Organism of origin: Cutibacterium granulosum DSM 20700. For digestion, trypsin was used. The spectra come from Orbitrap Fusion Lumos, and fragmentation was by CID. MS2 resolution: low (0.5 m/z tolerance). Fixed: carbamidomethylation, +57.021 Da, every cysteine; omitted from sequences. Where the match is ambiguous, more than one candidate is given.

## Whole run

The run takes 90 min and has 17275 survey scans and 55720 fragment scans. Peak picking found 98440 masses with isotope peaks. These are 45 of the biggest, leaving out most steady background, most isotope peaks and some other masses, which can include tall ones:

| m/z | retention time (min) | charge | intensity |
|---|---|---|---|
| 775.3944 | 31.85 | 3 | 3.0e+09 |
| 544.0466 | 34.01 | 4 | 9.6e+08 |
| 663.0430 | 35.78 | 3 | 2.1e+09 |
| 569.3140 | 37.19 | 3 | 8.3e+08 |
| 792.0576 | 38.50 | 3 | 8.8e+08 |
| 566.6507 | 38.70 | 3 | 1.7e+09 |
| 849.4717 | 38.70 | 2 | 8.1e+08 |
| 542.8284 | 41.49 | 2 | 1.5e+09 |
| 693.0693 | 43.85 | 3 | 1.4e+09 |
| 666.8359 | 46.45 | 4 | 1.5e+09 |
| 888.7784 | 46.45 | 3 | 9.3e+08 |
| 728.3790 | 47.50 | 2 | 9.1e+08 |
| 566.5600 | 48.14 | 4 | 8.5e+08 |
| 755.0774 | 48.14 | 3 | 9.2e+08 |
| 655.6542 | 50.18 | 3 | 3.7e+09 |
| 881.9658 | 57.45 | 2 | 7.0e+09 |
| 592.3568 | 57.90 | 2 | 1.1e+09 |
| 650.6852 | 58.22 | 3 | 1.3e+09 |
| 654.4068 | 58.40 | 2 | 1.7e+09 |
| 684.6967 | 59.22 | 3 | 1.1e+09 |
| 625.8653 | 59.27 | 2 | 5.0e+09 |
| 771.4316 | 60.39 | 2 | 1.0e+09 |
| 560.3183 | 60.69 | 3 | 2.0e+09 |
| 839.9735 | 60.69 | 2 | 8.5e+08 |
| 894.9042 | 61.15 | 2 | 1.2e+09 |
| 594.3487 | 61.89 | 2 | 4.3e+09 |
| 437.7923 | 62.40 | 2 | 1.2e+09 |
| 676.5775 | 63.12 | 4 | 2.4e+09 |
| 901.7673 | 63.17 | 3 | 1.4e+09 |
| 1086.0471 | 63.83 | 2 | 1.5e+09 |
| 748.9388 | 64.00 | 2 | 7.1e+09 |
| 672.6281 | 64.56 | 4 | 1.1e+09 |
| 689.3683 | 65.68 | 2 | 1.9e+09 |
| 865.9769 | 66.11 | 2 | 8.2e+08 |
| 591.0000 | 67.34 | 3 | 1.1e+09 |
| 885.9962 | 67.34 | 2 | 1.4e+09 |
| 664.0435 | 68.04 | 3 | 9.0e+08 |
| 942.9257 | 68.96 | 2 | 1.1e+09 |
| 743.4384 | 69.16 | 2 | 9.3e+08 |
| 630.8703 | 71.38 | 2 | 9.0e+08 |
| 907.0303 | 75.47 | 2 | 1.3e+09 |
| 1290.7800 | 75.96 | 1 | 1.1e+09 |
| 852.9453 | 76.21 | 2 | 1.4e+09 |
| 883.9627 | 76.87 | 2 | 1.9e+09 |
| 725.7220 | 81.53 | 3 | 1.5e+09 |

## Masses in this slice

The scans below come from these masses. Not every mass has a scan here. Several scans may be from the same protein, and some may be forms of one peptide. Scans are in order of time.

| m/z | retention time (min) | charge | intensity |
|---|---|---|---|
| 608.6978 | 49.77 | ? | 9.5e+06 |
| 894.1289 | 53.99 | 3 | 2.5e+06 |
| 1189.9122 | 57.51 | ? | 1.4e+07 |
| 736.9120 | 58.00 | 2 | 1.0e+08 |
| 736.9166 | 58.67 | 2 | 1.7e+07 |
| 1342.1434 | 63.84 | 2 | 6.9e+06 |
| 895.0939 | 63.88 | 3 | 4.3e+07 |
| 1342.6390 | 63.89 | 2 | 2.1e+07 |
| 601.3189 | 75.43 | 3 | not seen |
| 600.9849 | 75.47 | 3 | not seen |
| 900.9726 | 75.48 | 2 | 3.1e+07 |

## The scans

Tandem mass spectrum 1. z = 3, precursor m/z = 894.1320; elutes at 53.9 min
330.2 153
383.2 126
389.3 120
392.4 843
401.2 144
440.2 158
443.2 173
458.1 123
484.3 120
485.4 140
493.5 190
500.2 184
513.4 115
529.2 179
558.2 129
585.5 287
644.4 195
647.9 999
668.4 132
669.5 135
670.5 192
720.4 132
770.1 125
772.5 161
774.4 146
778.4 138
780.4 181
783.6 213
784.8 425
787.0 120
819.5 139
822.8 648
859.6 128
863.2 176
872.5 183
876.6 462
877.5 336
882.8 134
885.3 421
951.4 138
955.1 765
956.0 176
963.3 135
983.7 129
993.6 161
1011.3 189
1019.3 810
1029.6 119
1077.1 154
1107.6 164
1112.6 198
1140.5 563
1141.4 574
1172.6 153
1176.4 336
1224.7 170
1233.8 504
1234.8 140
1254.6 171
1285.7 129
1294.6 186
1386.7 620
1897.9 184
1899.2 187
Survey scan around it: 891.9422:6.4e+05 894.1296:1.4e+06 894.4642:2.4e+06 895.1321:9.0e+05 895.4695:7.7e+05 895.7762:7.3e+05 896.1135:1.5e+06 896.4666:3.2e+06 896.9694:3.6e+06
Labelled peaks:
m/z 330.2: b_3+
m/z 383.2: b_4-H2O+
m/z 392.4: y_7++
m/z 401.2: b_4+
m/z 440.2: b_5-H2O+
m/z 458.1: b_5+
m/z 484.3: y_4-NH3+
m/z 529.2: b_6+
m/z 644.4: b_7+
m/z 647.9: y_12++
m/z 669.5: y_6+
m/z 770.1: b_16-H2O++
m/z 772.5: b_8+
m/z 783.6: y_7+
m/z 784.8: y_23+++
m/z 822.8: y_24+++
m/z 955.1: y_18++
m/z 1019.3: y_19++
m/z 1107.6: y_10-NH3+
m/z 1140.5: y_22++
m/z 1172.6: a_12+
m/z 1176.4: y_23++
m/z 1224.7: y_24-H2O++
m/z 1233.8: y_24++
m/z 1294.6: y_12+
m/z 1386.7: b_14+
m/z 1897.9: b_19+
Likeliest peptide: TLDAGADKPLAFADLGPEDNPALGRR
ID confidence: probable
Source protein: Phosphoenolpyruvate-protein phosphotransferase (L860_09580, A0A9X5R305)

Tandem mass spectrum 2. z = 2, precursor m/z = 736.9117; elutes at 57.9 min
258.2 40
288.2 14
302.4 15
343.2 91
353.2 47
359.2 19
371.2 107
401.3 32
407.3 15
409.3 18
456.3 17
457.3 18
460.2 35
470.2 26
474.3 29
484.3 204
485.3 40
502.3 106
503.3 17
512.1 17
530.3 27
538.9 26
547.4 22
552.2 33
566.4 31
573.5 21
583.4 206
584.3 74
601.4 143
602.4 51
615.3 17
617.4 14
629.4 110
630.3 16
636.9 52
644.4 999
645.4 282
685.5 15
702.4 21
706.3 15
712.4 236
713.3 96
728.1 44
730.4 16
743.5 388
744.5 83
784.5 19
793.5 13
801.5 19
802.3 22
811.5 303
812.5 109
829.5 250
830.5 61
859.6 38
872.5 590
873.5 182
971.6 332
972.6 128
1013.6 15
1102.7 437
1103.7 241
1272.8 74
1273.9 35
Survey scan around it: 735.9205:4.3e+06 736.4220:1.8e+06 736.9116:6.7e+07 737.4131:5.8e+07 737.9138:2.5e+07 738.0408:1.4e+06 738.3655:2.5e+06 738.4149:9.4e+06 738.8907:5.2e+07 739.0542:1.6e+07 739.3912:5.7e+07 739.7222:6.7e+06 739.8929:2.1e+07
Labelled peaks:
m/z 258.2: b_3+
m/z 288.2: y_2+
m/z 343.2: a_4+
m/z 353.2: b_4-H2O+
m/z 371.2: b_4+
m/z 460.2: y_4+
m/z 474.3: a_5+
m/z 484.3: b_5-H2O+
m/z 502.3: b_5+
m/z 503.3: b_5+ M+1
m/z 530.3: y_5-NH3+
m/z 547.4: y_5+
m/z 573.5: a_6+
m/z 583.4: b_6-H2O+
m/z 584.3: b_6-H2O+ M+1
m/z 601.4: b_6+
m/z 602.4: b_6+ M+1
m/z 636.9: y_12++
m/z 644.4: y_6+
m/z 645.4: y_6+ M+1
m/z 702.4: a_7+
m/z 712.4: b_7-H2O+
m/z 713.3: b_7-H2O+ M+1
m/z 728.1: parent-H2O++
m/z 730.4: b_7+
m/z 743.5: y_7+
m/z 744.5: y_7+ M+1
m/z 811.5: b_8-H2O+
m/z 812.5: b_8-H2O+ M+1
m/z 829.5: b_8+
m/z 830.5: b_8+ M+1
m/z 872.5: y_8+
m/z 873.5: y_8+ M+1
m/z 971.6: y_9+
m/z 972.6: y_9+ M+1
m/z 1013.6: b_10+
m/z 1102.7: y_10+
m/z 1103.7: y_10+ M+1
m/z 1272.8: y_12+
m/z 1273.9: y_12+ M+1
Likeliest peptide: TVGIMVEVPSTALR
ID confidence: secure
Source protein: Phosphoenolpyruvate-protein phosphotransferase (L860_09580, A0A9X5R305)

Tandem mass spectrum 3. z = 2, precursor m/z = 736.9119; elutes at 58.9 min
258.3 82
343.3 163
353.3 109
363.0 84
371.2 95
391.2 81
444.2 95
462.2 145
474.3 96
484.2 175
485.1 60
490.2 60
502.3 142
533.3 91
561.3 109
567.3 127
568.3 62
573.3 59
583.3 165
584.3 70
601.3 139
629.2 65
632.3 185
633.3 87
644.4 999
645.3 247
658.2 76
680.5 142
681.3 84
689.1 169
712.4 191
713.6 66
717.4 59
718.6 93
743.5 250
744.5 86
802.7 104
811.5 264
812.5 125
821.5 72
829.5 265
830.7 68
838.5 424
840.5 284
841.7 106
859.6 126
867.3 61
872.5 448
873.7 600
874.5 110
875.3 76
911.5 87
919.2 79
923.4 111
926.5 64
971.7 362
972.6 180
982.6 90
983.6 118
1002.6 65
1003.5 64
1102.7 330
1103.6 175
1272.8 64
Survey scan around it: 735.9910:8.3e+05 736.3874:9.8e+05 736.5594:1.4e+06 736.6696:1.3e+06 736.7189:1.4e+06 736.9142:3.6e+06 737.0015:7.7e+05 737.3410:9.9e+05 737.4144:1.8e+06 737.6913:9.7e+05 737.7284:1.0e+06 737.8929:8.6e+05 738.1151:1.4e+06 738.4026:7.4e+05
Same precursor as scan 2. The peaks in common include that scan's b_6+, b_8+, y_6+, y_7+, y_8+, y_9+, y_10+ and y_12+.
Labelled peaks:
m/z 258.3: b_3+
m/z 343.3: a_4+
m/z 353.3: b_4-H2O+
m/z 371.2: b_4+
m/z 474.3: a_5+
m/z 484.2: b_5-H2O+
m/z 485.1: b_5-H2O+ M+1
m/z 502.3: b_5+
m/z 573.3: a_6+
m/z 583.3: b_6-H2O+
m/z 584.3: b_6-H2O+ M+1
m/z 601.3: b_6+
m/z 644.4: y_6+
m/z 645.3: y_6+ M+1
m/z 712.4: b_7-H2O+
m/z 713.6: b_7-H2O+ M+1
m/z 743.5: y_7+
m/z 744.5: y_7+ M+1
m/z 811.5: b_8-H2O+
m/z 812.5: b_8-H2O+ M+1
m/z 829.5: b_8+
m/z 872.5: y_8+
m/z 926.5: b_9+
m/z 971.7: y_9+
m/z 972.6: y_9+ M+1
m/z 1102.7: y_10+
m/z 1103.6: y_10+ M+1
m/z 1272.8: y_12+
Likeliest peptide: TVGIMVEVPSTALR
ID confidence: secure
Source protein: Phosphoenolpyruvate-protein phosphotransferase (L860_09580, A0A9X5R305)

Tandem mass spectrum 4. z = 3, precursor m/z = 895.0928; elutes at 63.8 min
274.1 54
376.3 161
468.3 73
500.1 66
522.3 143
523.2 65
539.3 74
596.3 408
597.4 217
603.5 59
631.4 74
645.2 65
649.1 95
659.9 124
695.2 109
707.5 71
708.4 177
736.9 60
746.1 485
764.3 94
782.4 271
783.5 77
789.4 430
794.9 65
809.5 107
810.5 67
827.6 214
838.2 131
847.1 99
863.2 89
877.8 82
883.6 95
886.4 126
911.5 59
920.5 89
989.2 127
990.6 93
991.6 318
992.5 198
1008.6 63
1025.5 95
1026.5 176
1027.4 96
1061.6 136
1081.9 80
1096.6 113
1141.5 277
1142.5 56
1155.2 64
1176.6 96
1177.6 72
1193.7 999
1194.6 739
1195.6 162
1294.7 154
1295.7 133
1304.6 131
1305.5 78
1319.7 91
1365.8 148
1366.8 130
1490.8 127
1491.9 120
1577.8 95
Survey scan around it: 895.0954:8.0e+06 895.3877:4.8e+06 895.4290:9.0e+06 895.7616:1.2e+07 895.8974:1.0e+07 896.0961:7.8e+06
Labelled peaks:
m/z 522.3: y_4+
m/z 523.2: y_4+ M+1
m/z 659.9: b_12++
m/z 708.4: y_5+
m/z 736.9: b_14-H2O++
m/z 746.1: b_14++
m/z 789.4: b_7+
m/z 809.5: y_6+
m/z 810.5: y_6+ M+1
m/z 838.2: y_15-H2O++
m/z 847.1: y_15++
m/z 920.5: b_8+
m/z 991.6: b_9+
m/z 992.5: b_9+ M+1
m/z 1008.6: y_8-NH3+
m/z 1025.5: y_8+
m/z 1081.9: b_20++
m/z 1096.6: y_9+
m/z 1155.2: b_21++
m/z 1176.6: y_10-NH3+ or y_21-NH3++
m/z 1193.7: y_10+
m/z 1194.6: y_10+ M+1
m/z 1294.7: y_11+
m/z 1295.7: y_11+ M+1
m/z 1365.8: y_12+
m/z 1366.8: y_12+ M+1
m/z 1490.8: b_14+
m/z 1491.9: b_14+ M+1
Likeliest peptide: TGRDPYVMAPMVATPAESTWFAER
ID confidence: secure
Source protein: Phosphoenolpyruvate-protein phosphotransferase (L860_09580, A0A9X5R305)

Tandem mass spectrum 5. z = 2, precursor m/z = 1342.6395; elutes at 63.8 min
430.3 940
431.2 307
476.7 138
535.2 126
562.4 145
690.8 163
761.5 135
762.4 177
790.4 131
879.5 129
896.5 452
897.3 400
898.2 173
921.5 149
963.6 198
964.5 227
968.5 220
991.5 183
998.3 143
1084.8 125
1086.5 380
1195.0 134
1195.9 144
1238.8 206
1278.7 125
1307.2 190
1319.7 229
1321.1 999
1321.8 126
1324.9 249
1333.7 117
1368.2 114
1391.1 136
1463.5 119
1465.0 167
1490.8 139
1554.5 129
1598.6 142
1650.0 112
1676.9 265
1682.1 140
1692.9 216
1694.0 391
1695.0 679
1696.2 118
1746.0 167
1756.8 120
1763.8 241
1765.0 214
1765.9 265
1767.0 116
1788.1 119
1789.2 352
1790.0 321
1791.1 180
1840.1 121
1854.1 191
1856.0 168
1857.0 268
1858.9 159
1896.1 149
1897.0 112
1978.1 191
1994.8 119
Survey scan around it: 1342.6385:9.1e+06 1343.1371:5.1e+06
Labelled peaks:
m/z 430.3: b_4+
m/z 431.2: b_4+ M+1
m/z 761.5: a_7+
m/z 879.5: y_7-NH3+
m/z 896.5: y_7+
m/z 963.6: a_9+
m/z 991.5: b_9+
m/z 1490.8: b_14+
m/z 1692.9: y_15+
m/z 1763.8: y_16+
m/z 1765.0: y_16+ M+1
m/z 1788.1: b_17+
m/z 1857.0: b_18-H2O+
Likeliest peptide: TGRDPYVMAPMVATPAESTWFAER as its M+1 isotope
ID confidence: favoured
Source protein: Phosphoenolpyruvate-protein phosphotransferase (L860_09580, A0A9X5R305), if the peptide is right

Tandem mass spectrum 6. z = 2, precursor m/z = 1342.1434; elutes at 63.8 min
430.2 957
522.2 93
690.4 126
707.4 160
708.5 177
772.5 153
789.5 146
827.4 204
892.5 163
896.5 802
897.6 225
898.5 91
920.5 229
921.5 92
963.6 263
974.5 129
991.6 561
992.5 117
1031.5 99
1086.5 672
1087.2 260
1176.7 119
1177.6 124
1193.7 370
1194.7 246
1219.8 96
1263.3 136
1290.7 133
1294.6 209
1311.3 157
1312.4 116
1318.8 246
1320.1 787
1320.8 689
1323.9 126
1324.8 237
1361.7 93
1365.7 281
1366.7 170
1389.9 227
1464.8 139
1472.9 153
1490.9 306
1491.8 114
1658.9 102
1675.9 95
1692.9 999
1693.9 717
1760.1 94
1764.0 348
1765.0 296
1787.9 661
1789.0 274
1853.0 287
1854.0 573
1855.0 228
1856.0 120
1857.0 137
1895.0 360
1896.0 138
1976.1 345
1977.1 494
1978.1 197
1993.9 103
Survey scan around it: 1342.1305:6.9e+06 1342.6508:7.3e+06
Same neutral mass as scan 4, in a different charge state and at about the same time. Shared peaks include that scan's b_8+, b_9+, b_14+, y_4+, y_5+, y_10+, y_11+ and y_12+.
Labelled peaks:
m/z 430.2: b_4+
m/z 522.2: y_4+
m/z 690.4: b_6+
m/z 708.5: y_5+
m/z 772.5: b_7-NH3+
m/z 789.5: b_7+
m/z 892.5: a_8+
m/z 896.5: y_7+
m/z 897.6: y_7+ M+1
m/z 920.5: b_8+
m/z 921.5: b_8+ M+1
m/z 963.6: a_9+
m/z 974.5: b_9-NH3+
m/z 991.6: b_9+
m/z 992.5: b_9+ M+1
m/z 1176.7: y_10-NH3+
m/z 1193.7: y_10+
m/z 1194.7: y_10+ M+1
m/z 1219.8: b_11+
m/z 1263.3: y_22++
m/z 1290.7: a_12+
m/z 1294.6: y_11+
m/z 1318.8: b_12+
m/z 1365.7: y_12+
m/z 1366.7: y_12+ M+1
m/z 1389.9: b_13+
m/z 1464.8: y_13+
m/z 1490.9: b_14+
m/z 1491.8: b_14+ M+1
m/z 1658.9: b_16+
m/z 1675.9: y_15-NH3+
m/z 1692.9: y_15+
m/z 1693.9: y_15+ M+1
m/z 1764.0: y_16+
m/z 1765.0: y_16+ M+1
m/z 1787.9: b_17+
m/z 1789.0: b_17+ M+1
m/z 1895.0: y_17+
m/z 1896.0: y_17+ M+1
m/z 1976.1: b_19+
m/z 1993.9: y_18+
Likeliest peptide: TGRDPYVMAPMVATPAESTWFAER
ID confidence: secure
Source protein: Phosphoenolpyruvate-protein phosphotransferase (L860_09580, A0A9X5R305)

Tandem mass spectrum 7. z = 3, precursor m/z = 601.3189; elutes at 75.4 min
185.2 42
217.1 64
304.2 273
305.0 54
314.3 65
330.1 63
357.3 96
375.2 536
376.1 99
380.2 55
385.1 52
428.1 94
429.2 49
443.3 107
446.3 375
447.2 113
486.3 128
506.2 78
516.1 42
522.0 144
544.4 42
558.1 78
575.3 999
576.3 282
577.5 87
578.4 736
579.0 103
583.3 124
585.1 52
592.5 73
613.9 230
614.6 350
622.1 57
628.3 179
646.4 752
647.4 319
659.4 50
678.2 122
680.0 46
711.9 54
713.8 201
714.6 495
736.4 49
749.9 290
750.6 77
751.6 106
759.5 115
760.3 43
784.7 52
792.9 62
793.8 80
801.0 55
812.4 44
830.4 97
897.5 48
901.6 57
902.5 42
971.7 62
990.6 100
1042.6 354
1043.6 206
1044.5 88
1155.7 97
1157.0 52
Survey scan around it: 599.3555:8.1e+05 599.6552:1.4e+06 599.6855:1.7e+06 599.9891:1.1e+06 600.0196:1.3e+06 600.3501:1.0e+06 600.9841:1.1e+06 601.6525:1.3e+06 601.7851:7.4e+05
Labelled peaks:
m/z 217.1: b_2+
m/z 304.2: y_2+
m/z 357.3: y_3-H2O+
m/z 375.2: y_3+
m/z 376.1: y_3+ M+1
m/z 380.2: y_7++
m/z 443.3: b_4+
m/z 446.3: y_4+
m/z 447.2: y_4+ M+1
m/z 486.3: b_9++
m/z 522.0: b_10++
m/z 575.3: y_5+
m/z 576.3: y_5+ M+1
m/z 578.4: b_11++
m/z 628.3: y_6-H2O+
m/z 646.4: y_6+
m/z 647.4: y_6+ M+1
m/z 659.4: b_6+
m/z 680.0: y_13++
m/z 713.8: b_14++
m/z 736.4: y_14++
m/z 749.9: b_15++
m/z 759.5: y_7+
m/z 792.9: y_15++
m/z 830.4: y_8+
m/z 901.6: y_9+
m/z 1042.6: b_10+
m/z 1043.6: b_10+ M+1
m/z 1155.7: b_11+
Likeliest peptide: TDLIDTQLAALAEAAER as its M+1 isotope
ID confidence: secure
Source protein: Phosphoenolpyruvate-protein phosphotransferase (L860_09580, A0A9X5R305)

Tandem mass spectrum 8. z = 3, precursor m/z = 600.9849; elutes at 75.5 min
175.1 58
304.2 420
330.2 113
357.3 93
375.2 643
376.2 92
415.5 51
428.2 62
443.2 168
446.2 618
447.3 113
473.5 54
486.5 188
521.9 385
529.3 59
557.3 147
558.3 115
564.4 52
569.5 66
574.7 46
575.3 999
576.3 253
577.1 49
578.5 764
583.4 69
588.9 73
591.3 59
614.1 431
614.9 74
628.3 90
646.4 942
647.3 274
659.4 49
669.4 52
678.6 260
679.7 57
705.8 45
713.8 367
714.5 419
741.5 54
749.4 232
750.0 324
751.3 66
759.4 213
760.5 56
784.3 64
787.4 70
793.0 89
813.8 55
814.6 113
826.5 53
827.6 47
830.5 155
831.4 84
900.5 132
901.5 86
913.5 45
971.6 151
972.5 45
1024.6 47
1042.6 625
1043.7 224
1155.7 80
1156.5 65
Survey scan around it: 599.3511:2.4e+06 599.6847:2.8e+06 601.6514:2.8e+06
Labelled peaks:
m/z 175.1: y_1+
m/z 304.2: y_2+
m/z 330.2: b_3+
m/z 357.3: y_3-H2O+
m/z 375.2: y_3+
m/z 376.2: y_3+ M+1
m/z 428.2: y_4-H2O+
m/z 443.2: b_4+
m/z 446.2: y_4+
m/z 447.3: y_4+ M+1
m/z 486.5: b_9++
m/z 521.9: b_10++
m/z 557.3: y_5-H2O+
m/z 569.5: b_11-H2O++
m/z 575.3: y_5+
m/z 576.3: y_5+ M+1
m/z 578.5: b_11++
m/z 614.1: b_12++
m/z 628.3: y_6-H2O+
m/z 646.4: y_6+
m/z 647.3: y_6+ M+1
m/z 659.4: b_6+
m/z 669.4: b_13-H2O++
m/z 678.6: b_13++
m/z 713.8: b_14++
m/z 741.5: y_7-H2O+
m/z 749.4: b_15++
m/z 759.4: y_7+
m/z 760.5: y_7+ M+1
m/z 787.4: b_7+
m/z 793.0: y_15++
m/z 830.5: y_8+
m/z 831.4: y_8+ M+1
m/z 900.5: b_8+
m/z 971.6: b_9+
m/z 972.5: b_9+ M+1
m/z 1024.6: b_10-H2O+
m/z 1042.6: b_10+
m/z 1043.7: b_10+ M+1
m/z 1155.7: b_11+
m/z 1156.5: b_11+ M+1
Likeliest peptide: TDLIDTQLAALAEAAER
ID confidence: secure
Source protein: Phosphoenolpyruvate-protein phosphotransferase (L860_09580, A0A9X5R305)

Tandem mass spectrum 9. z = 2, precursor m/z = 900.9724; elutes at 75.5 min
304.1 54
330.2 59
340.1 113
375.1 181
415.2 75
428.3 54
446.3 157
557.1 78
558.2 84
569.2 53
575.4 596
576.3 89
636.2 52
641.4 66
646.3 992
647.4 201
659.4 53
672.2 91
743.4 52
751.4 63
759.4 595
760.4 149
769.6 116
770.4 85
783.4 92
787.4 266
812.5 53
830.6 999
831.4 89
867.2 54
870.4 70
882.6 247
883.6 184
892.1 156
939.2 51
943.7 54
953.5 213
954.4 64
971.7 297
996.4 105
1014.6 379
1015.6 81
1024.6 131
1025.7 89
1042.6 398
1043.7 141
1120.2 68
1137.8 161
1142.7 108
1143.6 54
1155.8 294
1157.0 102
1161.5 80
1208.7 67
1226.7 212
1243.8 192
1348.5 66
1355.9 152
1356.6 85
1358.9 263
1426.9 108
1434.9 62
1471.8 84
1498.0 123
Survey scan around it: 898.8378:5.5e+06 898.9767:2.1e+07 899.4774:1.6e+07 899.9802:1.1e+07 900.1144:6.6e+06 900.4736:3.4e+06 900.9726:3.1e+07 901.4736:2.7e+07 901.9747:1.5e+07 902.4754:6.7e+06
Same neutral mass as scan 8, at another charge and at about the same time. Shared peaks include that scan's b_9+, b_10+, b_11+, y_4+, y_5+, y_6+, y_7+ and y_8+.
Labelled peaks:
m/z 330.2: b_3+
m/z 415.2: a_4+
m/z 428.3: y_4-H2O+
m/z 446.3: y_4+
m/z 575.4: y_5+
m/z 576.3: y_5+ M+1
m/z 641.4: b_6-H2O+
m/z 646.3: y_6+
m/z 647.4: y_6+ M+1
m/z 659.4: b_6+
m/z 759.4: y_7+
m/z 760.4: y_7+ M+1
m/z 769.6: b_7-H2O+
m/z 787.4: b_7+
m/z 812.5: y_8-H2O+
m/z 830.6: y_8+
m/z 831.4: y_8+ M+1
m/z 882.6: b_8-H2O+
m/z 892.1: parent-H2O++
m/z 943.7: a_9+
m/z 971.7: b_9+
m/z 1014.6: y_10+
m/z 1015.6: y_10+ M+1
m/z 1024.6: b_10-H2O+
m/z 1025.7: b_10-H2O+ M+1
m/z 1042.6: b_10+
m/z 1043.7: b_10+ M+1
m/z 1137.8: b_11-H2O+
m/z 1142.7: y_11+
m/z 1143.6: y_11+ M+1
m/z 1155.8: b_11+
m/z 1208.7: b_12-H2O+
m/z 1226.7: b_12+
m/z 1243.8: y_12+
m/z 1355.9: b_13+
m/z 1358.9: y_13+
m/z 1426.9: b_14+
m/z 1471.8: y_14+
m/z 1498.0: b_15+
Likeliest peptide: TDLIDTQLAALAEAAER
ID confidence: secure
Source protein: Phosphoenolpyruvate-protein phosphotransferase (L860_09580, A0A9X5R305)

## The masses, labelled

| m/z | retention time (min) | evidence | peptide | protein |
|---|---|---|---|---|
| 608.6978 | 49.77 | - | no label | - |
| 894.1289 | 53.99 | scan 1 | TLDAGADKPLAFADLGPEDNPALGRR | Phosphoenolpyruvate-protein phosphotransferase (A0A9X5R305) |
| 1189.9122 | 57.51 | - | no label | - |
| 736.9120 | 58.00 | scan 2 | TVGIMVEVPSTALR | Phosphoenolpyruvate-protein phosphotransferase (A0A9X5R305) |
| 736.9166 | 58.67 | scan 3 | TVGIMVEVPSTALR | Phosphoenolpyruvate-protein phosphotransferase (A0A9X5R305) |
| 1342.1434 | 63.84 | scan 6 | TGRDPYVMAPMVATPAESTWFAER | Phosphoenolpyruvate-protein phosphotransferase (A0A9X5R305) |
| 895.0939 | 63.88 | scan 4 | TGRDPYVMAPMVATPAESTWFAER | Phosphoenolpyruvate-protein phosphotransferase (A0A9X5R305) |
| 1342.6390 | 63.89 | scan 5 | TGRDPYVMAPMVATPAESTWFAER as its M+1 isotope (uncertain) | Phosphoenolpyruvate-protein phosphotransferase (A0A9X5R305), if the peptide is right |
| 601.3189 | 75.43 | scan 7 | TDLIDTQLAALAEAAER as its M+1 isotope | Phosphoenolpyruvate-protein phosphotransferase (A0A9X5R305) |
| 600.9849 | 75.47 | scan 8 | TDLIDTQLAALAEAAER | Phosphoenolpyruvate-protein phosphotransferase (A0A9X5R305) |
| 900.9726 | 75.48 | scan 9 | TDLIDTQLAALAEAAER | Phosphoenolpyruvate-protein phosphotransferase (A0A9X5R305) |

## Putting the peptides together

- Scans 1, 2, 3, 4, 6, 7, 8 and 9: 4 peptides of Phosphoenolpyruvate-protein phosphotransferase (L860_09580, A0A9X5R305). These scans cover residues 324-349, 358-398 and 406-419 of its 557 residues. Scan 5 may belong here too.